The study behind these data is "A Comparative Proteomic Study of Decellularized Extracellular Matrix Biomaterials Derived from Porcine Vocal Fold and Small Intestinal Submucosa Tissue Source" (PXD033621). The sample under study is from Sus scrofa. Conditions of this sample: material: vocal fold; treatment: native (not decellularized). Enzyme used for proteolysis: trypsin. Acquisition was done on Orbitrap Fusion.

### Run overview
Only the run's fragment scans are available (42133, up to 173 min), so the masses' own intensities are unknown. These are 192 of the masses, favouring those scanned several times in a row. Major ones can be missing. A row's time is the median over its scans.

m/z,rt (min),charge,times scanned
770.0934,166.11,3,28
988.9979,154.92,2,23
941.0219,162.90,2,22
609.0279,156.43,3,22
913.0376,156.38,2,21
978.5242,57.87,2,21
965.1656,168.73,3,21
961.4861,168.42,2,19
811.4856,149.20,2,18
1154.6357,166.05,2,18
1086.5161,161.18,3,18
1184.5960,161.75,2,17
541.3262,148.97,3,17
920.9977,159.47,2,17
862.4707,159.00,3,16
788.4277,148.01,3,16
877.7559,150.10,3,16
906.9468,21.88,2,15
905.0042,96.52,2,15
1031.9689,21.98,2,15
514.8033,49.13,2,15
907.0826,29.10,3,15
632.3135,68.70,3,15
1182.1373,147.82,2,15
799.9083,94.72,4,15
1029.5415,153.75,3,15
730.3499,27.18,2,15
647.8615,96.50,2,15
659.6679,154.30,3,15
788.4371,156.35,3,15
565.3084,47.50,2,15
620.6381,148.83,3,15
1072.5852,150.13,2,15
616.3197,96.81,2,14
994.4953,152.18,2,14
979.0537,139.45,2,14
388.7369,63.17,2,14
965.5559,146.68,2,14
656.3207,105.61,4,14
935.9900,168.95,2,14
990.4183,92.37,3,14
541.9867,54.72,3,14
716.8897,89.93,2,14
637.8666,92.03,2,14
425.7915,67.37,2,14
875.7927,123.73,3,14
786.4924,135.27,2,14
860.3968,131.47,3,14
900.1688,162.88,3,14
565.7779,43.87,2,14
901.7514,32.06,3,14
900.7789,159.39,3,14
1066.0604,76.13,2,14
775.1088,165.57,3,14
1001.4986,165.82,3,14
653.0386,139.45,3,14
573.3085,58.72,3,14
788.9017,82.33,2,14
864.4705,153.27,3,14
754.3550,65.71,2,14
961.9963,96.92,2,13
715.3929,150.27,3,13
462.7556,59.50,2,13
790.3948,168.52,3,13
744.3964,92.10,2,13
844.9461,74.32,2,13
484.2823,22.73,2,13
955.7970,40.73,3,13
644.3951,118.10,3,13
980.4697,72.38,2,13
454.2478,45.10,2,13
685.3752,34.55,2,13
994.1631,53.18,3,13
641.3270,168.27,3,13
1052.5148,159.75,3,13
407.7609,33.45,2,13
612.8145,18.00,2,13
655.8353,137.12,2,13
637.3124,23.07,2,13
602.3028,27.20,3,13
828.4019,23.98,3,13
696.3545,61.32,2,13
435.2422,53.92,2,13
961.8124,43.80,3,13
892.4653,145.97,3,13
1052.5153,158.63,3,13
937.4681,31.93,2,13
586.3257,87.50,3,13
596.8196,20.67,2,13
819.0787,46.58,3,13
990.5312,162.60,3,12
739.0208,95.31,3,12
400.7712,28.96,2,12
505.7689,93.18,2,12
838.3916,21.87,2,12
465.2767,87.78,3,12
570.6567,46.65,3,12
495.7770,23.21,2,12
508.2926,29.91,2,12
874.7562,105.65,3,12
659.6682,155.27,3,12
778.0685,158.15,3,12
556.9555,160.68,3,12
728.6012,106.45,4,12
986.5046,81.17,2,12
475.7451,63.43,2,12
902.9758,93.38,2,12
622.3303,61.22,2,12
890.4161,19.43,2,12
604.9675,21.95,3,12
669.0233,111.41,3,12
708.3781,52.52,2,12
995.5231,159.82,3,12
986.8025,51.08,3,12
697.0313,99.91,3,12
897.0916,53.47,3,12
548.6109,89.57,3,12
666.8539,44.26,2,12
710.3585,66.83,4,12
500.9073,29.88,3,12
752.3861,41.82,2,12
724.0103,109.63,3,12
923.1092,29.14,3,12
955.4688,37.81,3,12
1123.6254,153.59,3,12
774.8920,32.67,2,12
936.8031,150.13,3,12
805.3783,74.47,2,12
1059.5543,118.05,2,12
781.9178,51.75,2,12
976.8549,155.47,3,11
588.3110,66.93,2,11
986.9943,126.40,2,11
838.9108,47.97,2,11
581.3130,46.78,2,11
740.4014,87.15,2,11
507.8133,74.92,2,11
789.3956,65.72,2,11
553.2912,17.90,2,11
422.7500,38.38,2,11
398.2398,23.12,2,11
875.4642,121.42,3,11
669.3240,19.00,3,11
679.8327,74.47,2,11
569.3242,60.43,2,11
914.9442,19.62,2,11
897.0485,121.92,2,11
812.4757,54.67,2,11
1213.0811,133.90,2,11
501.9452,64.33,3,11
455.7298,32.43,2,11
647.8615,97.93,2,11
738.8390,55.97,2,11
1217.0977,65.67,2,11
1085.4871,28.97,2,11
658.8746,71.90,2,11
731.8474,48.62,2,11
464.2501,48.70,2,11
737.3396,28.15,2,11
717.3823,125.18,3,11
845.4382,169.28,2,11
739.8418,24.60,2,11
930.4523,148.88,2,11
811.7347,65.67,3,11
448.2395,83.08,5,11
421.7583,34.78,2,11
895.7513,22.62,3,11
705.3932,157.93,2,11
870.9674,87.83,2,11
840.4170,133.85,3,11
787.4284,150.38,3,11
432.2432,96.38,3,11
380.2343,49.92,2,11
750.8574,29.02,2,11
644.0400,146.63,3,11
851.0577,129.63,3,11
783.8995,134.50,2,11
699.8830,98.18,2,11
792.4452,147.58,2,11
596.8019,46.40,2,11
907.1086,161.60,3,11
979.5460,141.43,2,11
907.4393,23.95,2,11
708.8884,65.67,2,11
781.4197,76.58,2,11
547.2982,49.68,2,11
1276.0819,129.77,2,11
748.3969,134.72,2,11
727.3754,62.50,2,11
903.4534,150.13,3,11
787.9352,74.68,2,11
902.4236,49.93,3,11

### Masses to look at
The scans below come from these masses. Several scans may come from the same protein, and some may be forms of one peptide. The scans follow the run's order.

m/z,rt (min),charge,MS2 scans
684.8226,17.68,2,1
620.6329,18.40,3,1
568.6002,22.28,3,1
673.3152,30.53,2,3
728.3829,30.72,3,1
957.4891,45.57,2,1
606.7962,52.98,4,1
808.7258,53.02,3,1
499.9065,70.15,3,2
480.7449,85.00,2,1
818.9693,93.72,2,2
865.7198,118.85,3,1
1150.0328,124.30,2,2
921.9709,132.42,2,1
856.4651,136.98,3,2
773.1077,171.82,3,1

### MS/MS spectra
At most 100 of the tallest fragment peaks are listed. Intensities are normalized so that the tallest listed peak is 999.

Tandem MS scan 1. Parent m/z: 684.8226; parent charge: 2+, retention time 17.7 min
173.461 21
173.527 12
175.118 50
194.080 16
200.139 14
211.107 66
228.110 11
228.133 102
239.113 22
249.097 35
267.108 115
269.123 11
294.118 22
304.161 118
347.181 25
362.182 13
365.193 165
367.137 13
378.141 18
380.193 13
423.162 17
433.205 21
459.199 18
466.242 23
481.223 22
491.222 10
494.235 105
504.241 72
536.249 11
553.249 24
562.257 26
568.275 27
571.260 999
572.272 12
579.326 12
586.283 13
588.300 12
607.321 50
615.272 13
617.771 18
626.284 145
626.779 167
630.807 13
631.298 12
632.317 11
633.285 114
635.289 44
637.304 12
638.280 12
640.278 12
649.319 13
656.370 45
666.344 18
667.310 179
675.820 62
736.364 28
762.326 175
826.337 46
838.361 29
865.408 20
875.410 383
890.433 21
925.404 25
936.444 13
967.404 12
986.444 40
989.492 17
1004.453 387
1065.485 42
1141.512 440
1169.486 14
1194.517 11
Peptide candidates:
1. VQHELEEAEER (confident)
Source protein: Myosin-13 (MYH13, A0A8D1LN01)
Labelled peaks: 175.118 = y1; 200.139 = a2; 211.107 = b2-17; 228.133 = b2; 239.113 = internal HE-28; 249.097 = internal HE-18; 267.108 = internal HE; 304.161 = y2; 347.181 = b3-18; 362.182 = internal HEL-18; 365.193 = b3; 380.193 = internal HEL; 433.205 = y3; 466.242 = a4; 494.235 = b4; 504.241 = y4; 562.257 = y9-18^2+; 571.260 = y9^2+; 579.326 = a5; 607.321 = b5; 615.272 = y5-18; 626.284 = y10-18^2+; 626.779 = y10-17^2+; 633.285 = y5; 635.289 = y10^2+; 675.820 = parent-18^2+; 736.364 = b6; 762.326 = y6; 865.408 = b7; 875.410 = y7; 936.444 = b8; 986.444 = y8-18; 1004.453 = y8; 1065.485 = b9; 1141.512 = y9; 1194.517 = b10

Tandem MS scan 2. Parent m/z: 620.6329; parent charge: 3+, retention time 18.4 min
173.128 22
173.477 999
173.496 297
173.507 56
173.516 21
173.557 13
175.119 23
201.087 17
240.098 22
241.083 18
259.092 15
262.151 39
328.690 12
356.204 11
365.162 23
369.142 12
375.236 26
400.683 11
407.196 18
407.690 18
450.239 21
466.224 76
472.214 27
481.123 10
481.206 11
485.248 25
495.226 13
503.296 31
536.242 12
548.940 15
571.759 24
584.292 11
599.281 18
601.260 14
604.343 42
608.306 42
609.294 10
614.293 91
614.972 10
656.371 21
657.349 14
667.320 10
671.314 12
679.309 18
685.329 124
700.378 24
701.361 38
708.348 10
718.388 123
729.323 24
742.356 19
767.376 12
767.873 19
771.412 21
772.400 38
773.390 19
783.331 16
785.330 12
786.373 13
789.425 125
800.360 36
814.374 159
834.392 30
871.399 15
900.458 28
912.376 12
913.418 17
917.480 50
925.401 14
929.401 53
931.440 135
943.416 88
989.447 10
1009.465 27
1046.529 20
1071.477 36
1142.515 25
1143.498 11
Peptide candidates:
1. RQAEEAEEQANTQLSR (confident)
Source protein: Myosin-13 (MYH13, A0A8D1LN01)
Labelled peaks: 175.119 = y1; 262.151 = y2; 356.204 = b3; 375.236 = y3; 407.690 = b7^2+; 450.239 = y8-18^2+; 472.214 = b8^2+; 485.248 = b4; 503.296 = y4; 536.242 = b9^2+; 571.759 = b10^2+; 604.343 = y5; 614.293 = b5; 667.320 = b6-18; 679.309 = b12^2+; 685.329 = b6; 700.378 = y6-18; 701.361 = y6-17; 718.388 = y6; 771.412 = y7-18; 772.400 = y7-17; 786.373 = a7; 789.425 = y7; 814.374 = b7; 834.392 = b15-18^2+; 900.458 = y8-17; 917.480 = y8; 925.401 = b8-18; 943.416 = b8; 1046.529 = y9; 1071.477 = b9; 1142.515 = b10

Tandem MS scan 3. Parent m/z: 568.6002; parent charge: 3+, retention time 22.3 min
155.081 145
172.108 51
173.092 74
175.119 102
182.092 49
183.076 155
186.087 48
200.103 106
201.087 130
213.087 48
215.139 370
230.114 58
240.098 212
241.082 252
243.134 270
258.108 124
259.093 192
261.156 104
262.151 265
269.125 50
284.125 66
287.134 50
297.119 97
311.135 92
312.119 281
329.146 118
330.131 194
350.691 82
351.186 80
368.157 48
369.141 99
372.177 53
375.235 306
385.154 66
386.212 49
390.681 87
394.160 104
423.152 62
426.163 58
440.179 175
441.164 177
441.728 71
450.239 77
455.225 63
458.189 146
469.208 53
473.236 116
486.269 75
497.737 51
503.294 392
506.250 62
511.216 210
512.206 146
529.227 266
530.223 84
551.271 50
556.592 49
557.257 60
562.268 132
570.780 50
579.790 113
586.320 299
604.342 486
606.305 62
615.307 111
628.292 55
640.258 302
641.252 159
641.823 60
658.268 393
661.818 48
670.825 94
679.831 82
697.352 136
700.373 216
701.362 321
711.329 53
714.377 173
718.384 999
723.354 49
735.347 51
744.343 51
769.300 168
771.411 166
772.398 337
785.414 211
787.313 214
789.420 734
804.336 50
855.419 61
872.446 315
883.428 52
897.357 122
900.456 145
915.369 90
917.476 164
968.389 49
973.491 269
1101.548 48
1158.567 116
Against scan 2, the neutral mass is about 156.10 Da lighter. The peaks in common include scan 2's y1, y2, y3, y4, y5, y6, y7 and y8. Shifted by that mass: that scan's b3 to 200.103 (b2 here), b4 to 329.146 (b3 here), b5 to 458.189 (b4 here), b6 to 529.227 (b5 here), b7 to 658.268 (b6 here).
Peptide candidates:
1. QAEEAEEQANTQLSR (confident)
Source protein: Myosin-13 (MYH13, A0A8D1LN01)
Labelled peaks: 172.108 = a2; 173.092 = internal AE-28; 175.119 = y1; 182.092 = b2-18; 183.076 = b2-17; 186.087 = internal AN; 200.103 = b2; 201.087 = internal AE; 230.114 = internal TQ; 240.098 = internal EQ-18; 241.082 = internal EE-18; 258.108 = internal EQ; 259.093 = internal EE; 262.151 = y2; 269.125 = internal ANT-18; 287.134 = internal ANT; 311.135 = b3-18; 312.119 = b3-17; 329.146 = b3; 330.131 = internal AEE; 350.691 = y6-18^2+; 351.186 = y6-17^2+; 375.235 = y3; 386.212 = y7-18^2+; 440.179 = b4-18; 441.164 = b4-17; 450.239 = y8-18^2+; 458.189 = b4; 486.269 = y4-17; 503.294 = y4; 511.216 = b5-18; 529.227 = b5; 604.342 = y5; 640.258 = b6-18; 658.268 = b6; 700.373 = y6-18; 701.362 = y6-17; 718.384 = y6; 769.300 = b7-18; 771.411 = y7-18; 772.398 = y7-17; 787.313 = b7; 789.420 = y7; 897.357 = b8-18; 900.456 = y8-17; 915.369 = b8; 917.476 = y8; 968.389 = b9-18

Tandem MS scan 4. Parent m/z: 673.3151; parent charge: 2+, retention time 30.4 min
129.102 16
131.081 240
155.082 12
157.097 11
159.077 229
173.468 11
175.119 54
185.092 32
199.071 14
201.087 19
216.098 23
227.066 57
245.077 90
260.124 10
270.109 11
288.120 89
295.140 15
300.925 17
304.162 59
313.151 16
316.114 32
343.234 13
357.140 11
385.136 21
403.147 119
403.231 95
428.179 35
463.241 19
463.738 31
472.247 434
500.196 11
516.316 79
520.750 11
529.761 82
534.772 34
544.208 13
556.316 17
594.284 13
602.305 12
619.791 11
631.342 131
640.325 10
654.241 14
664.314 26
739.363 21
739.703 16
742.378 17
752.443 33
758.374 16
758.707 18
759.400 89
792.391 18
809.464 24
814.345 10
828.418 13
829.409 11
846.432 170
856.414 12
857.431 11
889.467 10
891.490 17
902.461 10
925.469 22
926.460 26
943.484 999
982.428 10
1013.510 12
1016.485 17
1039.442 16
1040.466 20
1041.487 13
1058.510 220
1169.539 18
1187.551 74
Peptide candidates:
1. SAEDPSQDIVER (confident)
Source protein: Joining chain of multimeric IgA and IgM (JCHAIN, A0A8D0VP72)
Labelled peaks: 131.081 = a2; 157.097 = internal PS-28; 159.077 = b2; 175.119 = y1; 185.092 = internal PS; 201.087 = internal AE; 216.098 = internal SQ; 227.066 = internal ED-18; 245.077 = internal ED; 260.124 = a3; 270.109 = b3-18; 288.120 = b3; 295.140 = internal PSQ-18; 304.162 = y2; 313.151 = internal PSQ; 316.114 = internal AED; 385.136 = b4-18; 403.147 = b4; 403.231 = y3; 428.179 = internal DPSQ; 463.241 = y8-18^2+; 463.738 = y8-17^2+; 472.247 = y8^2+; 500.196 = b5; 516.316 = y4; 520.750 = y9-18^2+; 529.761 = y9^2+; 594.284 = y10^2+; 631.342 = y5; 664.314 = parent-18^2+; 742.378 = y6-17; 759.400 = y6; 828.418 = y7-18; 829.409 = y7-17; 846.432 = y7; 925.469 = y8-18; 926.460 = y8-17; 943.484 = y8; 1041.487 = y9-17; 1058.510 = y9; 1169.539 = y10-18; 1187.551 = y10

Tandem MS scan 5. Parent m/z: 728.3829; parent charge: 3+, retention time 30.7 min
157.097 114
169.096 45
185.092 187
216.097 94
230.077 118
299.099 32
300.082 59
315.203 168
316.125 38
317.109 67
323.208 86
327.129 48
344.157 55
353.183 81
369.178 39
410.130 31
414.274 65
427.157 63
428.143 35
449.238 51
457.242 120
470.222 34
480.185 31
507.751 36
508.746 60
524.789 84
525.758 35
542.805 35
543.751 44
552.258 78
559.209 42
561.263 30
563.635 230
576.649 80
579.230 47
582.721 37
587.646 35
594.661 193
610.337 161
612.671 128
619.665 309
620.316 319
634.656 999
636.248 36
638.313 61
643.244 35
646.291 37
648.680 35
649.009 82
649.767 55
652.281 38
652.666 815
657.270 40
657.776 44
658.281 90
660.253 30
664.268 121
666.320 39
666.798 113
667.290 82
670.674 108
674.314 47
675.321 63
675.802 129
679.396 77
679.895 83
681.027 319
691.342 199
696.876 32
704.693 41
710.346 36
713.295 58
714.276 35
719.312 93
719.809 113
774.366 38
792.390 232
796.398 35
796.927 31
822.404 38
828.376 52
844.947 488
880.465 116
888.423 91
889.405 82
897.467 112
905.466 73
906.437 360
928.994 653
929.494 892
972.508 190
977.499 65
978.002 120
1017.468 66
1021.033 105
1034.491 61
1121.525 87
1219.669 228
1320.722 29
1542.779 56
Peptide candidates:
1. AAPSPAPAEATPPKPGEAEVPAK (confident)
Source protein: BAG domain-containing protein (A0A4X1SUH4)
Labelled peaks: 315.203 = y3; 323.208 = internal PPK; 353.183 = internal APSP; 369.178 = internal APAE; 414.274 = y4; 449.238 = y9^2+; 470.222 = internal PAEAT; 610.337 = y12^2+; 681.027 = y21^3+; 792.390 = b9; 844.947 = y17^2+; 880.465 = y18^2+; 897.467 = y9; 928.994 = y19^2+; 929.494 = y19^2+ iso1; 972.508 = y20^2+; 1021.033 = y21^2+; 1219.669 = y12; 1320.722 = y13

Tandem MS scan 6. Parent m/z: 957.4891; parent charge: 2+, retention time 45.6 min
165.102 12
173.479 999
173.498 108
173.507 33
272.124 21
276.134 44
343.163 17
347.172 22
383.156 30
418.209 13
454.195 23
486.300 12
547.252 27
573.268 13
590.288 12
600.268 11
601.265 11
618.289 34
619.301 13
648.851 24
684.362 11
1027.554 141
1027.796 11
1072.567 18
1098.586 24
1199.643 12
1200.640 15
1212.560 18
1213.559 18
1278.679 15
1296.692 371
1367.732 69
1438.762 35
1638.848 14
Peptide candidates:
1. FQAEAAPTAPQTSQTPLR (confident)
Source protein: BAG domain-containing protein (A0A4X1SUH4)
Labelled peaks: 272.124 = internal AEA; 276.134 = b2; 343.163 = internal AEAA; 347.172 = b3; 486.300 = y4; 547.252 = b5; 601.265 = b6-17; 618.289 = b6; 648.851 = y12^2+; 684.362 = y13^2+; 1027.554 = y9; 1098.586 = y10; 1199.643 = y11; 1200.640 = y11 iso1; 1278.679 = y12-18; 1296.692 = y12; 1367.732 = y13; 1438.762 = y14; 1638.848 = y16

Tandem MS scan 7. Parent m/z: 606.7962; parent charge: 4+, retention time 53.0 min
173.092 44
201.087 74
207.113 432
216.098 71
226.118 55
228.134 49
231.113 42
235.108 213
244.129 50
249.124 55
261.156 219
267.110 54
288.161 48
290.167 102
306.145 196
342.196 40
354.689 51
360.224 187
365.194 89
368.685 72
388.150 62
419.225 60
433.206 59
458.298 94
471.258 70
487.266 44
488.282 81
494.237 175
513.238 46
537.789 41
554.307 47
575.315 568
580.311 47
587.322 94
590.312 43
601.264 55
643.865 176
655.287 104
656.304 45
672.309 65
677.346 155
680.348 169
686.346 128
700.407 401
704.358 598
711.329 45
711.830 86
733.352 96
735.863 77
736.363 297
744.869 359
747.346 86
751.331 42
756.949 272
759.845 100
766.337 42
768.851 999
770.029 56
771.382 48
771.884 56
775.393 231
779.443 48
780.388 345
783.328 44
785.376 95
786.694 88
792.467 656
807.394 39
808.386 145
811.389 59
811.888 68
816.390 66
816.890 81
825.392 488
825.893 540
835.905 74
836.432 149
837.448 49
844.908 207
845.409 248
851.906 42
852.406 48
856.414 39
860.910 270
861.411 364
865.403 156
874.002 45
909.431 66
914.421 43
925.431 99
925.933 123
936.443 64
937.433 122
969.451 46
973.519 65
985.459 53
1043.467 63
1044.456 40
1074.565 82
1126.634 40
Compared with scan 1, the neutral mass is about 1055.53 Da heavier. The peaks in common include scan 1's b2, b3, b4, b6, b7 and b8.
Peptide candidates:
1. VQHELEEAEERADIAESQVNK (confident)
Source protein: Myosin-13 (MYH13, A0A8D1LN01)
Labelled peaks: 173.092 = internal EA-28; 201.087 = internal EA; 216.098 = internal SQ; 228.134 = b2; 244.129 = y2-17; 261.156 = y2; 267.110 = internal HE; 288.161 = y5^2+; 360.224 = y3; 365.194 = b3; 368.685 = b6^2+; 433.206 = b7^2+; 471.258 = y4-17; 488.282 = y4; 494.237 = b4; 575.315 = y5; 680.348 = y12^2+; 686.346 = y6-18; 704.358 = y6; 735.863 = y13-18^2+; 736.363 = b6; 744.869 = y13^2+; 759.845 = b13-18^2+; 768.851 = b13^2+; 771.382 = y14-18^2+; 771.884 = y14-18^2+ iso1; 775.393 = y7; 780.388 = y14^2+; 816.390 = b14-18^2+; 816.890 = b14-18^2+ iso1; 825.392 = b14^2+; 825.893 = b14^2+ iso1; 835.905 = y15-18^2+; 844.908 = y15^2+; 845.409 = y15^2+ iso1; 851.906 = b15-18^2+; 852.406 = b15-17^2+; 860.910 = b15^2+; 861.411 = b15^2+ iso1; 865.403 = b7; 909.431 = y16^2+; 925.431 = b16^2+; 925.933 = b16^2+ iso1; 936.443 = b8

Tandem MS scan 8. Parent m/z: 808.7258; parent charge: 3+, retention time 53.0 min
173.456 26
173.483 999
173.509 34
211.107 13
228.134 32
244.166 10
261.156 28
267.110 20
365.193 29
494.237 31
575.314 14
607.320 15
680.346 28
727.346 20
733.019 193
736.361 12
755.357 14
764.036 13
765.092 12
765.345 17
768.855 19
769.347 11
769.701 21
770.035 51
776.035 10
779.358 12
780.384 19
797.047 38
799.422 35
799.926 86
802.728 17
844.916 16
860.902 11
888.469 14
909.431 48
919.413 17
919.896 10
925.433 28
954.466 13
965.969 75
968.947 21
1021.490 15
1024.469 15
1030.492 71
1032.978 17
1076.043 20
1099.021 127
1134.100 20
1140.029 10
The same neutral mass as scan 7, in a different charge state and at about the same time. The peaks in common include that scan's b15^2+, b16^2+, y2, y5, y12^2+, y14^2+, y15^2+ and y16^2+.
Peptide candidates:
1. VQHELEEAEERADIAESQVNK (confident)
Source protein: Myosin-13 (MYH13, A0A8D1LN01)
Labelled peaks: 211.107 = b2-17; 228.134 = b2; 261.156 = y2; 365.193 = b3; 494.237 = b4; 575.314 = y5; 607.320 = b5; 680.346 = y12^2+; 733.019 = y19^3+; 736.361 = b6; 768.855 = b13^2+; 780.384 = y14^2+; 802.728 = parent-18^3+; 844.916 = y15^2+; 860.902 = b15^2+; 909.431 = y16^2+; 919.413 = b8-17; 925.433 = b16^2+; 965.969 = y17^2+; 968.947 = b17^2+; 1021.490 = y18-18^2+; 1024.469 = b18-17^2+; 1030.492 = y18^2+; 1032.978 = b18^2+; 1099.021 = y19^2+

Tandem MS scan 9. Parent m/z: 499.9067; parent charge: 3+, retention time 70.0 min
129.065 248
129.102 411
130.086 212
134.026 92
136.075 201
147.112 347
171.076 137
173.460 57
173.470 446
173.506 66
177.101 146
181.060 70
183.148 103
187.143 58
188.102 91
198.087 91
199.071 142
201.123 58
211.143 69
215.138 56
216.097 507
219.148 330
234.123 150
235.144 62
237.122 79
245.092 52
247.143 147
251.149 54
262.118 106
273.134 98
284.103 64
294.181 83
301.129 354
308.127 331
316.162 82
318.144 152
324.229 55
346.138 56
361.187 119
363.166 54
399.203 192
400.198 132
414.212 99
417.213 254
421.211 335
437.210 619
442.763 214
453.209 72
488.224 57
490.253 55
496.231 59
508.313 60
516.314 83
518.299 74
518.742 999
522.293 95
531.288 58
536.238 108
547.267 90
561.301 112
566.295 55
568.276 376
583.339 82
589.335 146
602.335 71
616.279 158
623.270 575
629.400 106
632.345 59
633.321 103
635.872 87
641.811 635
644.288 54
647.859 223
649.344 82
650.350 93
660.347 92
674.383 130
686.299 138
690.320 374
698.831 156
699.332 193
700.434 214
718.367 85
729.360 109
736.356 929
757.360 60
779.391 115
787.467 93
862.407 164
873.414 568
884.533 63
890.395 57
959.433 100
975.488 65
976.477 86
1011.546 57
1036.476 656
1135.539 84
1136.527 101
Peptide candidates:
1. TNFVYHLSDLC(cm)K (confident)
Source protein: Joining chain of multimeric IgA and IgM (JCHAIN, A0A8D0VP72)
Labelled peaks: 129.102 = y1-18; 130.086 = y1-17; 136.075 = imm. Y; 147.112 = y1; 188.102 = a2; 198.087 = b2-18; 199.071 = b2-17; 201.123 = internal LS; 216.097 = b2; 219.148 = internal FV-28; 234.123 = internal NF-28; 247.143 = internal FV; 251.149 = internal HL; 262.118 = internal NF; 273.134 = internal YH-28; 301.129 = internal YH; 308.127 = y2; 346.138 = b3-17; 361.187 = internal NFV; 363.166 = b3; 400.198 = internal VYH; 414.212 = internal YHL; 421.211 = y3; 437.210 = y7^2+; 453.209 = internal HLSD; 518.742 = y8^2+; 536.238 = y4; 547.267 = internal FVYH; 568.276 = y9^2+; 623.270 = y5; 641.811 = y10^2+; 690.320 = y11-17^2+; 698.831 = y11^2+; 699.332 = y11^2+ iso1; 736.356 = y6; 873.414 = y7; 1036.476 = y8; 1135.539 = y9

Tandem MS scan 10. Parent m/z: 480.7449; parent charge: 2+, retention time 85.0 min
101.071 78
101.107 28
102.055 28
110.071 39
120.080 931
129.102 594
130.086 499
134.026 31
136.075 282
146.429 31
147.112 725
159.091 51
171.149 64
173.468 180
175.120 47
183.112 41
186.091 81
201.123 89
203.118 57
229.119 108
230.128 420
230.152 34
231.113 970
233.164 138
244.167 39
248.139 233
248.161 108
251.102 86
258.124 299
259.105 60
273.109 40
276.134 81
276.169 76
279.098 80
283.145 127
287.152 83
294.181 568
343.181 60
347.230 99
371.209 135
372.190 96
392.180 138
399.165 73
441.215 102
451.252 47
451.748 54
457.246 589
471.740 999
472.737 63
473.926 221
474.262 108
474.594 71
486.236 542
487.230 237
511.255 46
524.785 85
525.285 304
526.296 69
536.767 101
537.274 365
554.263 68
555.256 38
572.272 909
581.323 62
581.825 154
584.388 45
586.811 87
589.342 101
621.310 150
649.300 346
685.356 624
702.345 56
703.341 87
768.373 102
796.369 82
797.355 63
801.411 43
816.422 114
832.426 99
Peptide candidates:
1. QFLDYFK (confident)
Source protein: Ubiquitin-like modifier-activating enzyme 1 (UBA1, A0A5K1U589)
Labelled peaks: 101.071 = a1; 101.107 = imm. K; 120.080 = imm. F; 129.102 = y1-18; 130.086 = y1-17; 136.075 = imm. Y; 147.112 = y1; 201.123 = internal LD-28; 229.119 = internal LD; 248.139 = a2; 251.102 = internal DY-28; 258.124 = b2-18; 259.105 = b2-17; 276.134 = b2; 276.169 = y2-18; 279.098 = internal DY; 294.181 = y2; 343.181 = y5^2+; 371.209 = b3-18; 372.190 = b3-17; 392.180 = internal LDY; 457.246 = y3; 471.740 = parent-18^2+; 486.236 = b4-18; 554.263 = y4-18; 572.272 = y4; 649.300 = b5-18; 685.356 = y5; 796.369 = b6-18; 797.355 = b6-17; 832.426 = y6

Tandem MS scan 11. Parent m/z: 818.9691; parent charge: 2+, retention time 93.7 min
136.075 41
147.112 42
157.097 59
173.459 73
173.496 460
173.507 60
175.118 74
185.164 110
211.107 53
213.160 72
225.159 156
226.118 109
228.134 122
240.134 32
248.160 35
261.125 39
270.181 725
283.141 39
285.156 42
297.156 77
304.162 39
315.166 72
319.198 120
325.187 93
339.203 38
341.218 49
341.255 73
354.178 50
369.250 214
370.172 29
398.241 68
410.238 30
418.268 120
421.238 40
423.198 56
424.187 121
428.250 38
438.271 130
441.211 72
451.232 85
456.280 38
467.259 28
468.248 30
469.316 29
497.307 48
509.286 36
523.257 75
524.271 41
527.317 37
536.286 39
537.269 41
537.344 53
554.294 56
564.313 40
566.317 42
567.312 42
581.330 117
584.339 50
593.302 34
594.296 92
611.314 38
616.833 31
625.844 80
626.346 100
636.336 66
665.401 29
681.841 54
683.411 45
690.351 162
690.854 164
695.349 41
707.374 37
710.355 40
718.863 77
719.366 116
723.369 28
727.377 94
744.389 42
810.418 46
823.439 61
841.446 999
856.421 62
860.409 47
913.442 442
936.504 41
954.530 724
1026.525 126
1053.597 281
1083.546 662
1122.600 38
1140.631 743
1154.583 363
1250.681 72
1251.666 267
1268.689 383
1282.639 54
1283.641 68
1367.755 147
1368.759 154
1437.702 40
Peptide candidates:
1. GVIVQSVLPYYVATK (confident)
Source protein: Very-long-chain 3-oxoacyl-CoA reductase (HSD17B12, A0A4X1SHZ3)
Labelled peaks: 136.075 = imm. Y; 147.112 = y1; 157.097 = b2; 185.164 = internal VI-28; 213.160 = internal VI; 228.134 = internal VQ; 248.160 = y2; 261.125 = internal PY; 270.181 = b3; 297.156 = internal VQS-18; 315.166 = internal VQS; 319.198 = y3; 341.218 = internal IVQ; 341.255 = a4; 369.250 = b4; 418.268 = y4; 424.187 = internal PYY; 428.250 = internal IVQS; 469.316 = a5; 497.307 = b5; 523.257 = internal PYYV; 537.269 = internal LPYY; 567.312 = b6-17; 581.330 = y5; 584.339 = b6; 594.296 = internal PYYVA; 625.844 = y11-18^2+; 626.346 = y11-18^2+ iso1; 665.401 = b7-18; 683.411 = b7; 744.389 = y6; 823.439 = y7-18; 841.446 = y7; 954.530 = y8; 1053.597 = y9; 1140.631 = y10; 1250.681 = y11-18; 1251.666 = y11-17; 1268.689 = y11; 1367.755 = y12; 1368.759 = y12 iso1

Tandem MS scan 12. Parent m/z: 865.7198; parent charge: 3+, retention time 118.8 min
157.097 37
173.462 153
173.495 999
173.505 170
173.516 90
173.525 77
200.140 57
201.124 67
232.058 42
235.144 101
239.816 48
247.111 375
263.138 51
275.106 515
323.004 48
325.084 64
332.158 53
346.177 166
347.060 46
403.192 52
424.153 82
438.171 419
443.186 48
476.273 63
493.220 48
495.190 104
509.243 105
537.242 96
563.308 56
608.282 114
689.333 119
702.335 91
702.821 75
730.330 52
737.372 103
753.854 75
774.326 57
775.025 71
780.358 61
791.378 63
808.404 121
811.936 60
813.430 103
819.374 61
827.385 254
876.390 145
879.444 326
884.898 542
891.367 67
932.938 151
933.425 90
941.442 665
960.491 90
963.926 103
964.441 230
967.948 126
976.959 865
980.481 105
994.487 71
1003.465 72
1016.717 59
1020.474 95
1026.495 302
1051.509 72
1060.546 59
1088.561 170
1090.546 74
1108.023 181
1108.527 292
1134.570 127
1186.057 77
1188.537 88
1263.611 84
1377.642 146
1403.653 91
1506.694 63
Peptide candidates:
1. C(cm)YLVSC(cm)PHKENC(cm)QPKQMGSIR (tentative)
Source protein: Dyslexia-associated protein KIAA0319 homolog (A0A8D1H5I8), if the peptide is right
Labelled peaks: 325.084 = b2; 346.177 = y6^2+; 438.171 = b3; 509.243 = a4; 537.242 = b4; 563.308 = y5; 780.358 = y13-17^2+; 1188.537 = y10-17

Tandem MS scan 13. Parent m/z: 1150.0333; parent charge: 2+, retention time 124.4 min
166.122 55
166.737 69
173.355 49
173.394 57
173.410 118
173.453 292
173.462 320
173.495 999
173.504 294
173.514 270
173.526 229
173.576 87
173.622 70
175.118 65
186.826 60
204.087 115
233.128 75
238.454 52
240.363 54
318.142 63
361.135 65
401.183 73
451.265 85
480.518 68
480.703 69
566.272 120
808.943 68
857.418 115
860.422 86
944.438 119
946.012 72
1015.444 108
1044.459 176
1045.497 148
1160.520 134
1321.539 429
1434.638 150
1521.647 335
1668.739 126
Peptide candidates:
1. VLGPYTFSIC(cm)DTSGFSDYIR (confident)
Source protein: Ubiquitin-like modifier-activating enzyme 1 (UBA1, A0A5K1U589)
Labelled peaks: 175.118 = y1; 318.142 = internal GPY; 361.135 = internal DTSG; 451.265 = y3; 857.418 = y7; 944.438 = y8; 1015.444 = y17^2+; 1045.497 = y9; 1160.520 = y10; 1321.539 = y11; 1434.638 = y12; 1521.647 = y13; 1668.739 = y14

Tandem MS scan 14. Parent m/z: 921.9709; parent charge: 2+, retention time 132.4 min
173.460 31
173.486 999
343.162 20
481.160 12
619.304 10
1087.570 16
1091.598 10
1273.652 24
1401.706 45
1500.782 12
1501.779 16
Peptide candidates:
1. GDAVVGAWQQLVDDTLR (fairly confident)
Source protein: Tubulin-specific chaperone D (A0A481B9W3)
Labelled peaks: 343.162 = b4; 619.304 = y5; 1087.570 = y9; 1273.652 = y10; 1401.706 = y12; 1500.782 = y13; 1501.779 = y13 iso1

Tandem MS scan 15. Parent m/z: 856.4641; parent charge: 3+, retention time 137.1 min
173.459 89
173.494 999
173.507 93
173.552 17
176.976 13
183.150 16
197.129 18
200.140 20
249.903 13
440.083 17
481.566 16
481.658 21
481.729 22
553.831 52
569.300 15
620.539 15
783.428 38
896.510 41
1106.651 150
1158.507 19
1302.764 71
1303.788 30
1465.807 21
Peptide candidates:
1. GAILNISSASGMYPVPLLTIYSATK (fairly confident)
Source protein: Very-long-chain 3-oxoacyl-CoA reductase (HSD17B12, A0A4X1SHZ3)
Labelled peaks: 553.831 = y10^2+; 569.300 = y5; 783.428 = y7; 896.510 = y8; 1106.651 = y10; 1302.764 = y12; 1465.807 = y13

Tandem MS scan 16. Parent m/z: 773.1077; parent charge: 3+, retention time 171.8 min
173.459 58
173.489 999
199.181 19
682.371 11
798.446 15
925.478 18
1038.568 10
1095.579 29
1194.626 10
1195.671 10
Peptide candidates:
1. IIPAIATTTAAVVGLVC(cm)LELYK (tentative)
Source protein: Ubiquitin-like modifier-activating enzyme 1 (UBA1, A0A5K1U589), if the peptide is right
Labelled peaks: 199.181 = a2; 925.478 = y7; 1038.568 = y8; 1095.579 = y9; 1194.626 = y10

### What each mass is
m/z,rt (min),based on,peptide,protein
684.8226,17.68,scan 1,VQHELEEAEER,MYH13
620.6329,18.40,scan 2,RQAEEAEEQANTQLSR,MYH13
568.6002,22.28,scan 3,QAEEAEEQANTQLSR,MYH13
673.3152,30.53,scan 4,SAEDPSQDIVER,JCHAIN
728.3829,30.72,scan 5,AAPSPAPAEATPPKPGEAEVPAK,BAG domain-containing protein (A0A4X1SUH4)
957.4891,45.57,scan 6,FQAEAAPTAPQTSQTPLR,BAG domain-containing protein (A0A4X1SUH4)
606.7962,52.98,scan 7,VQHELEEAEERADIAESQVNK,MYH13
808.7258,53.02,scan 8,VQHELEEAEERADIAESQVNK,MYH13
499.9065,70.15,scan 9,TNFVYHLSDLC(cm)K,JCHAIN
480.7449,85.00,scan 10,QFLDYFK,UBA1
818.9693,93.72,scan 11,GVIVQSVLPYYVATK,HSD17B12
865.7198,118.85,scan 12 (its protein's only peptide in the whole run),C(cm)YLVSC(cm)PHKENC(cm)QPKQMGSIR (only a guess),"Dyslexia-associated protein KIAA0319 homolog (A0A8D1H5I8), if the peptide is right (rests on one peptide)"
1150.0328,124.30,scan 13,VLGPYTFSIC(cm)DTSGFSDYIR,UBA1
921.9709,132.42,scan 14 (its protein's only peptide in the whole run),GDAVVGAWQQLVDDTLR,Tubulin-specific chaperone D (A0A481B9W3) (rests on one peptide)
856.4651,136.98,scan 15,GAILNISSASGMYPVPLLTIYSATK,HSD17B12
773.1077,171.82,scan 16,IIPAIATTTAAVVGLVC(cm)LELYK (uncertain),"UBA1, if the peptide is right"

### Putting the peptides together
- Scans 1, 2, 3, 7 and 8: 4 peptides of Myosin-13 (MYH13, A0A8D1LN01). These scans cover residues 1884-1899 and 1903-1923 of its 1938 residues.
- Scans 4 and 9: 2 peptides of Joining chain of multimeric IgA and IgM (JCHAIN, A0A8D0VP72). These scans cover residues 76-87 and 110-121 of its 186 residues.
- Scans 5 and 6: 2 peptides of BAG domain-containing protein (A0A4X1SUH4). These scans cover residues 142-159 and 416-438 of its 592 residues.
- Scans 10 and 13: 2 peptides of Ubiquitin-like modifier-activating enzyme 1 (UBA1, A0A5K1U589). These scans cover residues 292-311 and 997-1003 of its 1081 residues. Scan 16 may belong here too.
- Scans 11 and 15: 2 peptides of Very-long-chain 3-oxoacyl-CoA reductase (HSD17B12, A0A4X1SHZ3). These scans cover residues 182-206 and 224-238 of its 312 residues.